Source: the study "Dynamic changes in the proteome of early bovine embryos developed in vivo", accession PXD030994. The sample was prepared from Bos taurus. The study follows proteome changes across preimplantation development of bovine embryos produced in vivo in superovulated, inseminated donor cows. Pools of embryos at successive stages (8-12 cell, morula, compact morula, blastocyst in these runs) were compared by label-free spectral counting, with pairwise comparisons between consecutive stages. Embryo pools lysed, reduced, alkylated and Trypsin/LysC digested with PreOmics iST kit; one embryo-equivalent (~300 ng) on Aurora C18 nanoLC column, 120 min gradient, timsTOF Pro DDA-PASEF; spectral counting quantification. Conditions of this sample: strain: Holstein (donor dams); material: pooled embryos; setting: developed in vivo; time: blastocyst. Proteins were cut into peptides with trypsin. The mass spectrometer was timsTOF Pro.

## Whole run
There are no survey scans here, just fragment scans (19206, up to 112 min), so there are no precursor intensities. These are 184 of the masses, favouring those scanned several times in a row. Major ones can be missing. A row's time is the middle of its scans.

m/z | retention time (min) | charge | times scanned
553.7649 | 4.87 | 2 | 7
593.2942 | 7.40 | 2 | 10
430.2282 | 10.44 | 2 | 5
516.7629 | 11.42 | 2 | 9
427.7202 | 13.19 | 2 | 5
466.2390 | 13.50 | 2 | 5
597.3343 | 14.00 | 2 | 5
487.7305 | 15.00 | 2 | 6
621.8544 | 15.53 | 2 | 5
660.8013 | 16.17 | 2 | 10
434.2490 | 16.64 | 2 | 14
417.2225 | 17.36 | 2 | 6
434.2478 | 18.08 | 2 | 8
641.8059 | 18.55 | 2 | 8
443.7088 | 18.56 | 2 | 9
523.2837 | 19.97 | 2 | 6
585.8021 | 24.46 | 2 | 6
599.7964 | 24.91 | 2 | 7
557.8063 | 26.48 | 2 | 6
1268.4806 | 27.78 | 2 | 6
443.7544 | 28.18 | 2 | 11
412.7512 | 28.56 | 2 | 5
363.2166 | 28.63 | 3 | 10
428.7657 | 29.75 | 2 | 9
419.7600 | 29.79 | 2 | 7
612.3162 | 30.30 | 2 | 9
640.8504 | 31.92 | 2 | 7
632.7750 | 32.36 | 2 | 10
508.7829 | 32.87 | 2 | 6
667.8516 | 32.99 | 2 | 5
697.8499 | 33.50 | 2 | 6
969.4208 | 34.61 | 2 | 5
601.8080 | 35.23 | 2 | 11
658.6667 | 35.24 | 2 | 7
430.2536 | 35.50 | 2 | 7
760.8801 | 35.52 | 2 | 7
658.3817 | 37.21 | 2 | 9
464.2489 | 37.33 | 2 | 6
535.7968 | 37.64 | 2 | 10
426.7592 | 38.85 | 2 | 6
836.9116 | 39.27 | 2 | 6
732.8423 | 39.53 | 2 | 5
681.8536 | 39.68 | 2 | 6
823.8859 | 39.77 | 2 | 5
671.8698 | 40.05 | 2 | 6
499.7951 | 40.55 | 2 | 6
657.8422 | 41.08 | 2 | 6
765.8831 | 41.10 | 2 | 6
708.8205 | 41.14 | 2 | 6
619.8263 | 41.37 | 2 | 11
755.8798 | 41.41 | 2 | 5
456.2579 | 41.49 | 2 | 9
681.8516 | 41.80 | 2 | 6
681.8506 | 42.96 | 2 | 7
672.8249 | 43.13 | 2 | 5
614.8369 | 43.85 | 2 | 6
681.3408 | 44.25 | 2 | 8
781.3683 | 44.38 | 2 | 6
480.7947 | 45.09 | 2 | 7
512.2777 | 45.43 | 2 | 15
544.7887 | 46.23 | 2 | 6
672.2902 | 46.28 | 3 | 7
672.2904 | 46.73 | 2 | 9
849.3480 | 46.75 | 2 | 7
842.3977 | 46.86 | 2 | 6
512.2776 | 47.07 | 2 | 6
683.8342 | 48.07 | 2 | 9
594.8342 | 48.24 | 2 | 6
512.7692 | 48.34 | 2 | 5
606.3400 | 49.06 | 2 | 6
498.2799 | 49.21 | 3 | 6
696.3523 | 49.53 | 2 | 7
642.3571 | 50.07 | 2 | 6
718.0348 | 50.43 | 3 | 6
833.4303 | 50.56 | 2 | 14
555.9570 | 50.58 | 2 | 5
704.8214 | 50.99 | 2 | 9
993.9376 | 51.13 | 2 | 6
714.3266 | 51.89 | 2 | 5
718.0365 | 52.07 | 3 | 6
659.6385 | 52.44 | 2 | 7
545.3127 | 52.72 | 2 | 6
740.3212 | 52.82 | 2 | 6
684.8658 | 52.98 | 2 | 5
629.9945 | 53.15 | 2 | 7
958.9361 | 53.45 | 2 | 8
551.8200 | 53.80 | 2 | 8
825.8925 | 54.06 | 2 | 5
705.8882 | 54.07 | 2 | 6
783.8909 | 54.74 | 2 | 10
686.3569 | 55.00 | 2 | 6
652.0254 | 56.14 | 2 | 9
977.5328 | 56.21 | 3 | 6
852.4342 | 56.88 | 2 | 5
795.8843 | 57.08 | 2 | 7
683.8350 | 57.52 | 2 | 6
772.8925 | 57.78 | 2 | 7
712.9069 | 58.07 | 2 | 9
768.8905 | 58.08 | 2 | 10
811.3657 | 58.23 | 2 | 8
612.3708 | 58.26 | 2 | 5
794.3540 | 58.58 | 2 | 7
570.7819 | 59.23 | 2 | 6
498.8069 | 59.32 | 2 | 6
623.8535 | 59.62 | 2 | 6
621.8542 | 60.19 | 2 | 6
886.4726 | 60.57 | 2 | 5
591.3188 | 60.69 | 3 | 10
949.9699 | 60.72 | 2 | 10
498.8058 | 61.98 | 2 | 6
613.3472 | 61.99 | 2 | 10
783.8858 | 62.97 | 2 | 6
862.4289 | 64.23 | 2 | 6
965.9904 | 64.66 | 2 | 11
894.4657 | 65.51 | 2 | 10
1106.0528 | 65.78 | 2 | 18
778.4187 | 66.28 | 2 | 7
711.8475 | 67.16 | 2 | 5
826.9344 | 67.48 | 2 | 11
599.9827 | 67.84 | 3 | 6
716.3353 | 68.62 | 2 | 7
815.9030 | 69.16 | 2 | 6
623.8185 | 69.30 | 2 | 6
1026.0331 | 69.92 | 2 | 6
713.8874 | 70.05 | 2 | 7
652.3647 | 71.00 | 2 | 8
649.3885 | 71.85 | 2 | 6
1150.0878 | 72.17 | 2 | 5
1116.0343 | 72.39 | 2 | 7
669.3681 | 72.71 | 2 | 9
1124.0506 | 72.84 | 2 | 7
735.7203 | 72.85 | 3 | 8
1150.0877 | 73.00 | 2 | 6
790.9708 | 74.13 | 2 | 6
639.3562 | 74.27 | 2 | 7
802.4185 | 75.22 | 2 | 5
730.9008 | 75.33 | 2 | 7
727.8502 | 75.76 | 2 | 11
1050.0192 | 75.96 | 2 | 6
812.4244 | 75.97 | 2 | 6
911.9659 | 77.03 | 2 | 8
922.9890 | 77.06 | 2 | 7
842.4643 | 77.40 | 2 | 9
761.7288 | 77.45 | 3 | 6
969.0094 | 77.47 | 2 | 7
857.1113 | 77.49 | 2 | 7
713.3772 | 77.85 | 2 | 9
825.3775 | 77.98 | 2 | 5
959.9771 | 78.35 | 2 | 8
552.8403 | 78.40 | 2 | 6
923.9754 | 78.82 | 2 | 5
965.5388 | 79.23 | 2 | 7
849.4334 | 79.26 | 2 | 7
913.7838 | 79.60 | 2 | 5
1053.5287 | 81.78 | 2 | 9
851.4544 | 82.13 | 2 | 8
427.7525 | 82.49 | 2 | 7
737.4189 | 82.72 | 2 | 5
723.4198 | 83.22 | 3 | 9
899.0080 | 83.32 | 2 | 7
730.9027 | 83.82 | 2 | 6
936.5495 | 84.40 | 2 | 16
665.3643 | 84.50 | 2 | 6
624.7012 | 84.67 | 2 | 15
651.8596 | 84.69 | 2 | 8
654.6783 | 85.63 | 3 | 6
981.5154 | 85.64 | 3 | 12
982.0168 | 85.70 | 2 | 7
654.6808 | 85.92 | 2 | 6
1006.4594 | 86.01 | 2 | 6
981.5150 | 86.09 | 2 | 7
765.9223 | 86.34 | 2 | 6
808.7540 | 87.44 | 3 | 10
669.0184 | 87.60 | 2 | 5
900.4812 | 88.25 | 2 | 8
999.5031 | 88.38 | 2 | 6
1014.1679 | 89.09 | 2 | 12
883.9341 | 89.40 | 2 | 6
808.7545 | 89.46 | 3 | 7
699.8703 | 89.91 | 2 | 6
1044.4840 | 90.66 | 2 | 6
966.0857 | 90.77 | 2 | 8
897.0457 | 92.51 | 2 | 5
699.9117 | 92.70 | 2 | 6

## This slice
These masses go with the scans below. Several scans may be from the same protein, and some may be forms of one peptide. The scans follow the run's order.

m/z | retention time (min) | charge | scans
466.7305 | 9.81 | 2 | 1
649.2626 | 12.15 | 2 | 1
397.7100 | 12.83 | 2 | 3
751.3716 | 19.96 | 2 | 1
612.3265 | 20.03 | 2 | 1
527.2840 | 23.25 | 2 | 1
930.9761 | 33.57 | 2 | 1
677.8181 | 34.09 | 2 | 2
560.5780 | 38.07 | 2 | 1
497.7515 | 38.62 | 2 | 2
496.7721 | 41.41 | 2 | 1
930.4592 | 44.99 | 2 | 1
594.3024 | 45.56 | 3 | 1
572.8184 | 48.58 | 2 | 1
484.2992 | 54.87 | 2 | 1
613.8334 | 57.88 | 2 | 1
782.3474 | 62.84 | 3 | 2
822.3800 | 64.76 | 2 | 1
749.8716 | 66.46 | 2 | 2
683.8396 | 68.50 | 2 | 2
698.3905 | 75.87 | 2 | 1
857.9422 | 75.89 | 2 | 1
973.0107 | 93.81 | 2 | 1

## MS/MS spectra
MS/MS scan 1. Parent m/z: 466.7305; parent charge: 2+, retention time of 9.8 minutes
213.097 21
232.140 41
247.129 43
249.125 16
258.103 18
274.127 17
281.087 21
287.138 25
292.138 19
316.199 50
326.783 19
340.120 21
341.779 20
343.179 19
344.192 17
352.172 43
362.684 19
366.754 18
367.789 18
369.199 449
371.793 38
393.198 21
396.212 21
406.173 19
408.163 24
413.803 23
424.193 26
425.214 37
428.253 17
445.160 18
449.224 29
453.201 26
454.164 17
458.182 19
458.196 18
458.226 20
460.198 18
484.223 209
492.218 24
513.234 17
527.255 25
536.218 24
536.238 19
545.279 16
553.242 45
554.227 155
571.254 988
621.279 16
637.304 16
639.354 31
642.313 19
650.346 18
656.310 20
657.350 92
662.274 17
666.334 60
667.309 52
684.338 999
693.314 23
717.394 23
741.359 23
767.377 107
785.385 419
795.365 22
Assigned peaks:
232.140 y2 +GR
369.199 y3 +H
484.223 y4 +D
571.254 y5 +S
684.338 y6 +I
785.385 y7 +T
393.198 y7(2+)
249.125 b2 +FT
352.172 y3-NH3
553.242 y5-H2O
554.227 y5-NH3
666.334 y6-H2O
667.309 y6-NH3
767.377 y7-H2O
344.192 b3-H2O
458.226 precursor-NH3(2+)
Putative IDs:
#1 FTISDHGR (near certain, 99%)

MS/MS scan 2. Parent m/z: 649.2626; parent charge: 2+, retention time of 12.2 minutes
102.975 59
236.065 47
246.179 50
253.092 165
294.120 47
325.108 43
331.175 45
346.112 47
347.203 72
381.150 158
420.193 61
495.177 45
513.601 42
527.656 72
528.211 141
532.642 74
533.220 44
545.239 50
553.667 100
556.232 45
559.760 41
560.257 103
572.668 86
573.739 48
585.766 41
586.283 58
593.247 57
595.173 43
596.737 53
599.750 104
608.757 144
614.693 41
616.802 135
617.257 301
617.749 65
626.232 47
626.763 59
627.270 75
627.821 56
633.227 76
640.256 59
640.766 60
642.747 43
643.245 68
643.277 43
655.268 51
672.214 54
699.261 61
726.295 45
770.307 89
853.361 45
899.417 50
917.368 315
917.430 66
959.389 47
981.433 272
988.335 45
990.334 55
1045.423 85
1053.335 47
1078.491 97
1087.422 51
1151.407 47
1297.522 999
Assigned peaks:
246.179 y2 +VK
655.268 y5 +M[+15.9949]M[+15.9949]D
770.307 y6 +D
917.368 y7 +F
1045.423 y8 +Q
253.092 b2 +DH
381.150 b3 +Q
528.211 b4 +F
643.245 b5 +D
1151.407 b9
981.433 y8-CH4SO
988.335 b8-CH4SO
617.257 precursor-CH4SO(2+)
640.256 precursor-H2O(2+)
Putative IDs:
#1 DHQFDM[+15.9949]M[+15.9949]DVK (near certain, 99%)

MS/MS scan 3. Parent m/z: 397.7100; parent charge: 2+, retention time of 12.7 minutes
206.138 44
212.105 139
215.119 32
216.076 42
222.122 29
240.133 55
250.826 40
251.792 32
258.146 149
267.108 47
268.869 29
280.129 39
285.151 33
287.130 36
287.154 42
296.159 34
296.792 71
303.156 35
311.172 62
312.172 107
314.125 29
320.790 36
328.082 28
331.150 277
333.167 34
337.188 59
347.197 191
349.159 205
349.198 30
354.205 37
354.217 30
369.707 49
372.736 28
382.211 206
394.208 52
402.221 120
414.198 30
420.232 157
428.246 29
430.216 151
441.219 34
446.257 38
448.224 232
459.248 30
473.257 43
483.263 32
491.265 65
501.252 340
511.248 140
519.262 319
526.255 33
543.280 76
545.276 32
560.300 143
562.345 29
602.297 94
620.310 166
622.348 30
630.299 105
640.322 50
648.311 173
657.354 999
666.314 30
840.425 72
Assigned peaks: nothing assigned
Putative IDs: unassigned

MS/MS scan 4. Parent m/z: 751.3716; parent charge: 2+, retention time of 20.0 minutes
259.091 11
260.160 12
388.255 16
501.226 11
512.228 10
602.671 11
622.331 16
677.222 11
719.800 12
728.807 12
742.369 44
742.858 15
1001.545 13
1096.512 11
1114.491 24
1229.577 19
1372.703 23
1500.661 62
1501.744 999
Assigned peaks:
388.255 y3 +LQK
1001.545 y8
622.331 y10(2+) +LE
1372.703 y11 +E
259.091 b2 +EE
501.226 b4 +LE
1114.491 b9
1096.512 b9-H2O
742.369 precursor-H2O(2+)
742.858 precursor-NH3(2+)
1501.744 precursor
Putative IDs:
#1 EELEQREAELQK (very likely, 90%)

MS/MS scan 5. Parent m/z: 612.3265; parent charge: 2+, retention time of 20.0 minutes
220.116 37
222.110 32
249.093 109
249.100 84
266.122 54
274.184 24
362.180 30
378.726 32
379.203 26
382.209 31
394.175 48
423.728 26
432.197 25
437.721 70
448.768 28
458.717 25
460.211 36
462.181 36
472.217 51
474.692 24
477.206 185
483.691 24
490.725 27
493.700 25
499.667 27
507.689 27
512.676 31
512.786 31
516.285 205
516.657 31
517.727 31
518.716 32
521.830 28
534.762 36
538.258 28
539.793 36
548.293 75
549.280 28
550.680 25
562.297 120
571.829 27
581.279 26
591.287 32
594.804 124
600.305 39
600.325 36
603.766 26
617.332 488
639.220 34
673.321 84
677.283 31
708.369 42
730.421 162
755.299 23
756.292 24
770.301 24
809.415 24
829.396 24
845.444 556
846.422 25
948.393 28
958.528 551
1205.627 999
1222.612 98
Assigned peaks:
274.184 y2 +VR
516.285 y5 +GGQ
617.332 y6 +T
730.421 y7 +I
845.444 y8 +D
958.528 y9 +L
548.293 y10(2+) +H
266.122 b2 +QH
379.203 b3 +L
708.369 b6 +DIT
600.305 y6-NH3
539.793 y10-NH3(2+)
249.100 b2-NH3
362.180 b3-NH3
477.206 b4-NH3
Putative IDs:
#1 QHLDITGGQVR (near certain, 99%)

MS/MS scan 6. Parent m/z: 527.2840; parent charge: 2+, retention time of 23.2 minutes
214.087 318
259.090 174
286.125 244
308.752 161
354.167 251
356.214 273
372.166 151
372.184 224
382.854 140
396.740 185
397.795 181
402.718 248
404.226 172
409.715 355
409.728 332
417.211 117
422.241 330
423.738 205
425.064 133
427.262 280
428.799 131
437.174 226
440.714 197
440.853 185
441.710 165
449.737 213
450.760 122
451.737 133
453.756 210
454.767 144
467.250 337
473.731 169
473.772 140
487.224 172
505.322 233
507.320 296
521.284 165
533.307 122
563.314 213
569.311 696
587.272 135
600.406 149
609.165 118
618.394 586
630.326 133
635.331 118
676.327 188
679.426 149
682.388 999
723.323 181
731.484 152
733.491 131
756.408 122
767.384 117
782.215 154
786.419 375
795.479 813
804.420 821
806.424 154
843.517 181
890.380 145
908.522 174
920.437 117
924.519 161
Assigned peaks:
422.241 y3 +M[+15.9949]KK
569.311 y4 +F
682.388 y5 +L
795.479 y6 +L
924.519 y7 +E
259.090 b2 +EE
618.394 y5-CH4SO
453.756 y7-H2O(2+)
354.167 b3-H2O
467.250 b4-H2O
356.214 internal-ELL
Putative IDs:
#1 EELLFM[+15.9949]KK (near certain, 99%)

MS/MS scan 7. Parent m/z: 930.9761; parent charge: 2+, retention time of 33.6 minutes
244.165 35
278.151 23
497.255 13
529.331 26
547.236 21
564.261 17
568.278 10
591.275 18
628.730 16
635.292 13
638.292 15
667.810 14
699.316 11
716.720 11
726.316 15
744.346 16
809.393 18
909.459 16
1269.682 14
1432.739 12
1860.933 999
Assigned peaks:
244.165 y2 +PK
529.331 y5 +ATL
1269.682 y12
1432.739 y13 +Y
809.393 b15(2+)
1860.933 precursor
Putative IDs:
#1 AEDIYAAQGRQEATLPK (very likely, 90%)

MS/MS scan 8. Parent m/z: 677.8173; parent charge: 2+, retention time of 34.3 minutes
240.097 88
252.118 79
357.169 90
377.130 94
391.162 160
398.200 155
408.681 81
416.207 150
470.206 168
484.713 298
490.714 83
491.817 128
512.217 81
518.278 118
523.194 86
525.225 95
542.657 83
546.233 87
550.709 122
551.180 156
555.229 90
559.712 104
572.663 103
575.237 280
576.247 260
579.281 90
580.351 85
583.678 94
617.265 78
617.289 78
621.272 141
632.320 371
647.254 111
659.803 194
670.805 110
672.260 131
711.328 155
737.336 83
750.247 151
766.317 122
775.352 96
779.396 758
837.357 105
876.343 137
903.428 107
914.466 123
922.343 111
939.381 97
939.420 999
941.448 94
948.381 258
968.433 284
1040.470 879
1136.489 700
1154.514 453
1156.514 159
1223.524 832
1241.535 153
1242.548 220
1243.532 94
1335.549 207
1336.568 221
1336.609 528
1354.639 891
Assigned peaks:
518.278 y4
632.320 y5 +N
779.396 y6 +F
939.420 y7 +C[+57.0215]
1040.470 y8 +T
1154.514 y9 +N
1241.535 y10 +S
621.272 y10(2+)
416.207 b4
576.247 b5 +C[+57.0215]
837.357 b7 +FN
512.217 y8-NH3(2+)
1136.489 y9-H2O
1223.524 y10-H2O
398.200 b4-H2O
948.381 b8-H2O
391.162 internal-FNE
523.194 internal-NTC[+57.0215]F
1242.548 y10+i
Putative IDs:
#1 LSNTC[+57.0215]FNEIEK (near certain, 99%)

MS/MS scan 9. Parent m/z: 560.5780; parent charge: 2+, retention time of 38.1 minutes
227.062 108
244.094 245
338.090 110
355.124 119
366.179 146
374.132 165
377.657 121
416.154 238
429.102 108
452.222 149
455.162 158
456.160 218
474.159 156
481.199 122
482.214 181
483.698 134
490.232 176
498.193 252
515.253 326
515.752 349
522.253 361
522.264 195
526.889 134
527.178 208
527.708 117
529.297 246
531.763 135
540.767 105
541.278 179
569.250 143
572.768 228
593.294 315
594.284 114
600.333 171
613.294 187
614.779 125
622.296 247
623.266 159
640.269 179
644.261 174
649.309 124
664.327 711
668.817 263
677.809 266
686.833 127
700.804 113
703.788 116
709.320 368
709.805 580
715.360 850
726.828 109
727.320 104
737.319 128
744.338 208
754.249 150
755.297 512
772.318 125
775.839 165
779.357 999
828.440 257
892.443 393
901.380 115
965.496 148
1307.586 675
Assigned peaks: nothing assigned
Putative IDs: none found

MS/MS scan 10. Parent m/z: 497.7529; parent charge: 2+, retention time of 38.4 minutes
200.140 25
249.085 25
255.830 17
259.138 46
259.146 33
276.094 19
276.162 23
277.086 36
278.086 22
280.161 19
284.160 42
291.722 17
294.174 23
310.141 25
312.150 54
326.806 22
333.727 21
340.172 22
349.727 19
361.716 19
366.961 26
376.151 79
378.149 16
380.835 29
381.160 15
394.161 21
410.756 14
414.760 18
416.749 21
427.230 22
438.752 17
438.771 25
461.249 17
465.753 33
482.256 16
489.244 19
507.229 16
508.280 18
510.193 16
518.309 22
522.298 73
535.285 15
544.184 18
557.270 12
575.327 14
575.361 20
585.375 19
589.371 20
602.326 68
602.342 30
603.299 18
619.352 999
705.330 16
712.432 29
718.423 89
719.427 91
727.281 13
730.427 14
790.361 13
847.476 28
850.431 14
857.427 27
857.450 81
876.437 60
Assigned peaks:
276.162 y2 +TR
522.298 y4 +FV
619.352 y5 +P
718.423 y6 +V
847.476 y7 +E
277.086 b2 +M[+15.9949]E
376.151 b3 +V
259.138 y2-NH3
602.326 y5-NH3
249.085 a2
465.753 precursor-CH4SO(2+)
489.244 precursor-NH3(2+)
Putative IDs:
#1 M[+15.9949]EVPFVTR (near certain, 99%)

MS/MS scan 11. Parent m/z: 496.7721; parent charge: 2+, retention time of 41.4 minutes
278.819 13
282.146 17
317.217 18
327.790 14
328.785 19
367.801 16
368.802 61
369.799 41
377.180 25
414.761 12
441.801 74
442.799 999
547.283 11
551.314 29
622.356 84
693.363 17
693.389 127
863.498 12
Assigned peaks:
317.217 y3 +AVK
551.314 y5 +SF
622.356 y6 +A
693.389 y7 +A
863.498 y9 +GI
282.146 b3-H2O
Putative IDs:
#1 EGIAASFAVK (near certain, 99%)

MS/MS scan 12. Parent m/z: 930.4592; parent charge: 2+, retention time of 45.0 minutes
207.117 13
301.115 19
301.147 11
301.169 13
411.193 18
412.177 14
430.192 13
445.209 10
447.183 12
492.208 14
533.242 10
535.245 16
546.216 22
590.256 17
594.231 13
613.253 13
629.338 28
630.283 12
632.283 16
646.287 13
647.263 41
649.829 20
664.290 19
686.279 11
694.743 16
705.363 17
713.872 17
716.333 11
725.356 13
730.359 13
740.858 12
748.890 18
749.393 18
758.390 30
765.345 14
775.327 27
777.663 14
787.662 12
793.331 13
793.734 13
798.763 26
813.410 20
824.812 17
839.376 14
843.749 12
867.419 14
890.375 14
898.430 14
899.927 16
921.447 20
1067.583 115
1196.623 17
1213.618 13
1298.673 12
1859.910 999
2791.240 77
Assigned peaks:
629.338 y4
1067.583 y8
1196.623 y9 +E
748.890 y12(2+) +AQT
813.410 y13(2+) +E
664.290 b6
793.331 b7 +E
890.375 b8 +P
546.216 b5-NH3
646.287 b6-H2O
647.263 b6-NH3
775.327 b7-H2O
921.447 precursor-H2O(2+)
1859.910 precursor
749.393 y12(2+)+i
Putative IDs:
#1 AYEAQTEPVLEYYRK (near certain, 99%)

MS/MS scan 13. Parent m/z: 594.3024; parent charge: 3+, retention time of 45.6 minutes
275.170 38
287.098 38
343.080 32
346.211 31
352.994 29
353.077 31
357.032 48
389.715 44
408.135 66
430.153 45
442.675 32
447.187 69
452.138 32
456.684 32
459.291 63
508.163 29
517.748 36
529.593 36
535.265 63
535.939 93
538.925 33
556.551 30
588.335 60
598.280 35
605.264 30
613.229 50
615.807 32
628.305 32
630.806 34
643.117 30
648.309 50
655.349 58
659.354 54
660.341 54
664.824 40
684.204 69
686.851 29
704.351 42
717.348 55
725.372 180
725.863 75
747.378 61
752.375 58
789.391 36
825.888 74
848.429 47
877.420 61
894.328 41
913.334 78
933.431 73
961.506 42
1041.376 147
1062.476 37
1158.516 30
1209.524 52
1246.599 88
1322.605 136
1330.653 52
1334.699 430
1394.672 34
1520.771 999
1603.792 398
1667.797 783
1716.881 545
Assigned peaks:
275.170 y2 +QK
346.211 y3 +A
459.291 y4 +L
588.335 y5 +E
1334.699 y11
725.372 y12(2+) +D
1520.771 y13 +A
1667.797 y14 +M[+15.9949]
447.187 b4
1322.605 b11
848.429 y7-H2O
659.354 y11-NH3(2+)
752.375 y13-NH3(2+)
825.888 y14-NH3(2+)
Putative IDs:
#1 IM[+15.9949]ADIRAQYDELAQK (near certain, 98%)

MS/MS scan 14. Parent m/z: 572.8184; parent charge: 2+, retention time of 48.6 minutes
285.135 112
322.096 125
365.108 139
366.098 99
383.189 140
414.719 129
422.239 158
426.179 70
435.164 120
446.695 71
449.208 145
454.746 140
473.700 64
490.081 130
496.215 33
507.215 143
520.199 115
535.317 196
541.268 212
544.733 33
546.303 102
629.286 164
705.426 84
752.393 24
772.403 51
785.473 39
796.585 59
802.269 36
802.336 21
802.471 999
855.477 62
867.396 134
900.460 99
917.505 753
Assigned peaks:
422.239 y3 +QFK
535.317 y4 +L
705.426 y6 +AV
802.471 y7 +P
917.505 y8 +D
383.189 internal-DPAV
Putative IDs:
#1 VQDPAVLQFK (near certain, 99%)

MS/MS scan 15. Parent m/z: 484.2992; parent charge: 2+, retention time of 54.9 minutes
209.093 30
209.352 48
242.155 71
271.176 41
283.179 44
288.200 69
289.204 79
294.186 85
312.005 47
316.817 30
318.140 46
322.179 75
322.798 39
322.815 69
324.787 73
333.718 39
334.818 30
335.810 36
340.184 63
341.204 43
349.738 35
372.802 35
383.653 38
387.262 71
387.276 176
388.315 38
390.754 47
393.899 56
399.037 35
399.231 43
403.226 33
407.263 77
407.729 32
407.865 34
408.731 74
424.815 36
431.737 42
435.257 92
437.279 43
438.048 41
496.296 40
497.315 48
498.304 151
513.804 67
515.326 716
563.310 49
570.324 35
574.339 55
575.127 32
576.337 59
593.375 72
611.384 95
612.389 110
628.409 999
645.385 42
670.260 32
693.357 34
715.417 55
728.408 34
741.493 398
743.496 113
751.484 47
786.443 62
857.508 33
Assigned peaks:
288.200 y2 +LR
515.326 y4 +QV
628.409 y5 +L
741.493 y6 +I
340.184 b3 +EPI
271.176 y2-NH3
497.315 y4-H2O
498.304 y4-NH3
611.384 y5-NH3
209.093 b2-H2O
435.257 b4-H2O
563.310 b5-H2O
Putative IDs:
#1 EPILQVLR (near certain, 99%)

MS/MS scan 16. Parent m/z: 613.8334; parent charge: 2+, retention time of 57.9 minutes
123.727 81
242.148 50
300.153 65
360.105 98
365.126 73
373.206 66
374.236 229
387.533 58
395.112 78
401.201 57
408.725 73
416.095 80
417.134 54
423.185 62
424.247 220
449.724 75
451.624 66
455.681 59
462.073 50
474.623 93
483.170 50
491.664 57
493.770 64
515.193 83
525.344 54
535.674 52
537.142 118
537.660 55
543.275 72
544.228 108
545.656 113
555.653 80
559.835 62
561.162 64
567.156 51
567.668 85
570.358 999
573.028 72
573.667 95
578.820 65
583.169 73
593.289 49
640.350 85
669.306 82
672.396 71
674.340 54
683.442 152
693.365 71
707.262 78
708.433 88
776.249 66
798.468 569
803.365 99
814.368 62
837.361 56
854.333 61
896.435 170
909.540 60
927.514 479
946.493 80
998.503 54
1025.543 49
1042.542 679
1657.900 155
Assigned peaks:
374.236 y3 +NIK
570.358 y5 +PV
683.442 y6 +L
798.468 y7 +D
927.514 y8 +E
1042.542 y9 +D
300.153 b3 +ALD
544.228 b5 +ED
360.105 internal-DED
Putative IDs:
#1 ALDEDLPVNIK (near certain, 99%)

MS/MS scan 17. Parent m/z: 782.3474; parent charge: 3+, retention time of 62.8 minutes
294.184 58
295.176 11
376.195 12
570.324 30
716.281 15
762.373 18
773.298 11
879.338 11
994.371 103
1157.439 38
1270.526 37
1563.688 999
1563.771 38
Assigned peaks: nothing assigned
Putative IDs: none found

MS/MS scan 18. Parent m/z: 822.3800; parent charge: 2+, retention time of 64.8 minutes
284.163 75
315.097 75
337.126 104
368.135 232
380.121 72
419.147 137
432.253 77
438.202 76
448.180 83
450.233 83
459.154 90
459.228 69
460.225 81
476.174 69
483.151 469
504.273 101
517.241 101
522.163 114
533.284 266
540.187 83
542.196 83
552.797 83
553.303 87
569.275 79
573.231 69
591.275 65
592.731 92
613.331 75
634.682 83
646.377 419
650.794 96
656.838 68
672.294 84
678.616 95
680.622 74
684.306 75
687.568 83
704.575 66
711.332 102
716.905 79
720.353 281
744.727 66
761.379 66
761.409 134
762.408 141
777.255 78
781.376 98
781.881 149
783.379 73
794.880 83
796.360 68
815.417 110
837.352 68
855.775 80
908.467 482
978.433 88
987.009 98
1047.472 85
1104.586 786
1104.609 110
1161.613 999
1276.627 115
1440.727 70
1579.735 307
Assigned peaks:
533.284 y5
646.377 y6 +L
761.409 y7 +D
908.467 y8 +F
504.273 y9(2+) +V
1104.586 y10 +P
552.797 y10(2+)
1161.613 y11 +G
1276.627 y12 +D
720.353 y13(2+) +Y
483.151 b4
476.174 b5-CH4SO
522.163 b5-H2O
573.231 b6-CH4SO
672.294 b7-CH4SO
1047.472 b10-CH4SO
553.303 y10(2+)+i
Putative IDs:
#1 GM[+15.9949]YDGPVFDLTSTPK (near certain, 99%)

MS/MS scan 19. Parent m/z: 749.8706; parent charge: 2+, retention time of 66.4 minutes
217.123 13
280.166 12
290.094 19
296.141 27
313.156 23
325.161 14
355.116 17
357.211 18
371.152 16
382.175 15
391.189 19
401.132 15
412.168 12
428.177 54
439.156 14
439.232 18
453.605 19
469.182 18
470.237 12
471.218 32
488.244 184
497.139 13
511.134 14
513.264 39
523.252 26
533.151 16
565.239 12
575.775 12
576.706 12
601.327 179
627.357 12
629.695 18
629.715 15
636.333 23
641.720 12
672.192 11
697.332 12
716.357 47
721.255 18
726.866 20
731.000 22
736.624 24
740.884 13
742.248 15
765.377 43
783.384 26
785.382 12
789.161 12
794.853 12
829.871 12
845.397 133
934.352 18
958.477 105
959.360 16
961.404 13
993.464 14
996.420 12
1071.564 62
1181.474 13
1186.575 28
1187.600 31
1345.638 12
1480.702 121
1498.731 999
Assigned peaks:
391.189 y3 +ESR
488.244 y4 +P
601.327 y5 +L
716.357 y6 +D
845.397 y7 +E
958.477 y8 +L
1071.564 y9 +L
1186.575 y10 +D
428.177 b5
783.384 b8 +LLE
470.237 y4-H2O
471.218 y4-NH3
523.252 b6-H2O
636.333 b7-H2O
765.377 b8-H2O
1498.731 precursor
371.152 internal-PGTD
Putative IDs:
#1 GPGTDLLEDLPESR (near certain, 99%)

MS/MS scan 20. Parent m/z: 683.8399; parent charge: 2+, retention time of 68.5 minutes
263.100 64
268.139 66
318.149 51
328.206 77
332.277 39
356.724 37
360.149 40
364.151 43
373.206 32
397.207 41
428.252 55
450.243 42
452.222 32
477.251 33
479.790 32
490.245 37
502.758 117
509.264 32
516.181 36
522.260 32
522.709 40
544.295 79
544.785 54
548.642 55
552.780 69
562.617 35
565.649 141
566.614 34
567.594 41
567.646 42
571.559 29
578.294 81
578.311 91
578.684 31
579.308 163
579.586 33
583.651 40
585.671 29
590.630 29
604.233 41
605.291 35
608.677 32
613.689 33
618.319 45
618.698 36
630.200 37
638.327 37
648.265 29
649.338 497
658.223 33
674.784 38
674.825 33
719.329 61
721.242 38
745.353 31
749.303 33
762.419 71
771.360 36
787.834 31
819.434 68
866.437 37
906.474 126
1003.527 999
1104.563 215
Assigned peaks:
450.243 y3 +FQR
578.311 y5 +GA
649.338 y6 +A
762.419 y7 +I
819.434 y8 +G
906.474 y9 +S
1003.527 y10 +P
1104.563 y11 +T
552.780 y11(2+)
263.100 b2 +DF
364.151 b3 +T
373.206 y7-NH3(2+)
771.360 b8-H2O
674.825 precursor-H2O(2+)
Putative IDs:
#1 DFTPSGIAGAFQR (near certain, 99%)

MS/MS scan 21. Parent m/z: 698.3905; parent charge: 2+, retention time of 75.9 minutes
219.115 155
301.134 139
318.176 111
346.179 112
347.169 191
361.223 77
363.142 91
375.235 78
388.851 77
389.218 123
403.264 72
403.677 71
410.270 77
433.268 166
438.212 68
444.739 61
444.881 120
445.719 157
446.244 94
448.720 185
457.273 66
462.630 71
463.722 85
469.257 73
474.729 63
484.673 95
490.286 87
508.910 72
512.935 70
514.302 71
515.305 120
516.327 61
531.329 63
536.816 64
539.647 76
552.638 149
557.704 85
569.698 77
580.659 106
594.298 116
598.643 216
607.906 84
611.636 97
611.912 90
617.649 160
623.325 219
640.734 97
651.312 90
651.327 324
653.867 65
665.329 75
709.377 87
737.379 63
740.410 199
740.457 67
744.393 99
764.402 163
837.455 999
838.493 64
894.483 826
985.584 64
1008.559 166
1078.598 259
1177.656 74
Assigned peaks:
457.273 y5
740.410 y7 +PW
837.455 y8 +P
894.483 y9 +G
1078.598 y11 +AL
1177.656 y12 +V
219.115 b2 +AF
318.176 b3 +V
389.218 b4 +A
361.223 a4
438.212 internal-GPPW
594.298 internal-PPWGGV
Putative IDs:
#1 AFVALGPPWGGVPK (near certain, 99%)

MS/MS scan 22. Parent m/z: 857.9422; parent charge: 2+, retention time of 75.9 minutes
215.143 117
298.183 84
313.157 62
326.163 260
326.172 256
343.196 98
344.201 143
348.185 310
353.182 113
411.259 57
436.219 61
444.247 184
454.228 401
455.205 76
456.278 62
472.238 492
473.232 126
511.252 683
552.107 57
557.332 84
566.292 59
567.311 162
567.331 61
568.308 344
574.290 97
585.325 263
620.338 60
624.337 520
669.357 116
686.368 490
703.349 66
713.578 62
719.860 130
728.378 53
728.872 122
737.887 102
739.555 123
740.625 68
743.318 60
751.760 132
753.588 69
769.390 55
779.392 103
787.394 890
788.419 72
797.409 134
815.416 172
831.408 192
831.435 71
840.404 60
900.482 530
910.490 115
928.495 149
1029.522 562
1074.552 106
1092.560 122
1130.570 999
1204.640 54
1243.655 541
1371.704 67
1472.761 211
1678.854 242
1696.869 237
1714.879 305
Assigned peaks:
348.185 y3 +SNK
511.252 y4 +Y
624.337 y5 +L
787.394 y6 +Y
900.482 y7 +L
1029.522 y8 +E
1130.570 y9 +T
1243.655 y10 +L
1371.704 y11 +Q
1472.761 y12 +T
472.238 b4
585.325 b5 +L
686.368 b6 +T
815.416 b7 +E
928.495 b8 +L
1204.640 b10 +YL
769.390 y6-H2O
728.378 y12-NH3(2+)
326.172 b3-H2O
454.228 b4-H2O
455.205 b4-NH3
567.311 b5-H2O
797.409 b7-H2O
910.490 b8-H2O
215.143 a2
444.247 a4
1714.879 precursor
343.196 internal-LTQ
456.278 internal-LTQL
Putative IDs:
#1 ELTQLTELYLYSNK (near certain, 99%)

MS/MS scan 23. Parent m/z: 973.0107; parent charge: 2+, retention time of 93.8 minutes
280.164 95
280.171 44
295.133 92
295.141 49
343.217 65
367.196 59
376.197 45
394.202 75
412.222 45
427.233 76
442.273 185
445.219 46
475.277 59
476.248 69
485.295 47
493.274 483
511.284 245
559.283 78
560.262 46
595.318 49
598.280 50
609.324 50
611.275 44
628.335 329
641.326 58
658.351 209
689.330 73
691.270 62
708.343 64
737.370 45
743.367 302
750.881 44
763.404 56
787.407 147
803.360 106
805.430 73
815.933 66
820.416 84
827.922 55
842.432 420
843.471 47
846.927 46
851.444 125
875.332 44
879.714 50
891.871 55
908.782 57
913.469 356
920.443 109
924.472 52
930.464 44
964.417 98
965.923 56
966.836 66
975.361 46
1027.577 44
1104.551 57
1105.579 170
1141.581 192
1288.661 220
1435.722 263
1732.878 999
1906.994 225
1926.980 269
Assigned peaks:
442.273 y4
628.335 y6 +GE
743.367 y7 +D
842.432 y8 +V
913.469 y9 +A
412.222 b4
511.284 b5 +V
658.351 b6 +F
805.430 b7 +F
394.202 b4-H2O
493.274 b5-H2O
641.326 b6-NH3
787.407 b7-H2O
Putative IDs:
#1 VNPTVFFNIAVDGEPLGR (near certain, 99%)

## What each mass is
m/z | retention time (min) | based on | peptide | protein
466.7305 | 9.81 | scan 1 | FTISDHGR | WDR1
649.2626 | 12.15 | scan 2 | DHQFDM[+15.9949]M[+15.9949]DVK | NDUFAF4
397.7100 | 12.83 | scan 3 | not assigned | -
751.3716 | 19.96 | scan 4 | EELEQREAELQK | EIF3A
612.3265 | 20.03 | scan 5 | QHLDITGGQVR | QARS1
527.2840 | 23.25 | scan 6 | EELLFM[+15.9949]KK | KRT18
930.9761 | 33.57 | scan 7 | AEDIYAAQGRQEATLPK | GPRC5C
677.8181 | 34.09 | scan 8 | LSNTC[+57.0215]FNEIEK | ARFGAP3
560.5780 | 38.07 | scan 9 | not assigned | -
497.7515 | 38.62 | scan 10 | M[+15.9949]EVPFVTR | SERPINE2
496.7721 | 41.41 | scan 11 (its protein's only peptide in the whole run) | EGIAASFAVK | BZW2 (rests on one peptide)
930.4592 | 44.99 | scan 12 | AYEAQTEPVLEYYRK | AK3
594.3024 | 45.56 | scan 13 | IM[+15.9949]ADIRAQYDELAQK | KRT18
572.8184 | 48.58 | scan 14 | VQDPAVLQFK | CGN
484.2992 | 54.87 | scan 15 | EPILQVLR | METTL26
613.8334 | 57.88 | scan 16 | ALDEDLPVNIK | CNDP1
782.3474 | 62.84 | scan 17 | not assigned | -
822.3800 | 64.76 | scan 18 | GM[+15.9949]YDGPVFDLTSTPK | DPYSL3
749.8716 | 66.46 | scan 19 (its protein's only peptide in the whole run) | GPGTDLLEDLPESR | GATA6 (rests on one peptide)
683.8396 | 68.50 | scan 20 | DFTPSGIAGAFQR | ATP5MF
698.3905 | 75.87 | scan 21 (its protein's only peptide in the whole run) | AFVALGPPWGGVPK | PLA2G15 (rests on one peptide)
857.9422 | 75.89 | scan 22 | ELTQLTELYLYSNK | SHOC2
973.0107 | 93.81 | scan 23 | VNPTVFFNIAVDGEPLGR | a variant or close relative of PPIA

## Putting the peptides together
- Scans 6 and 13: 2 peptides of KRT18 protein (KRT18, A6H7D3). These scans cover residues 220-227 and 260-274 of its 442 residues.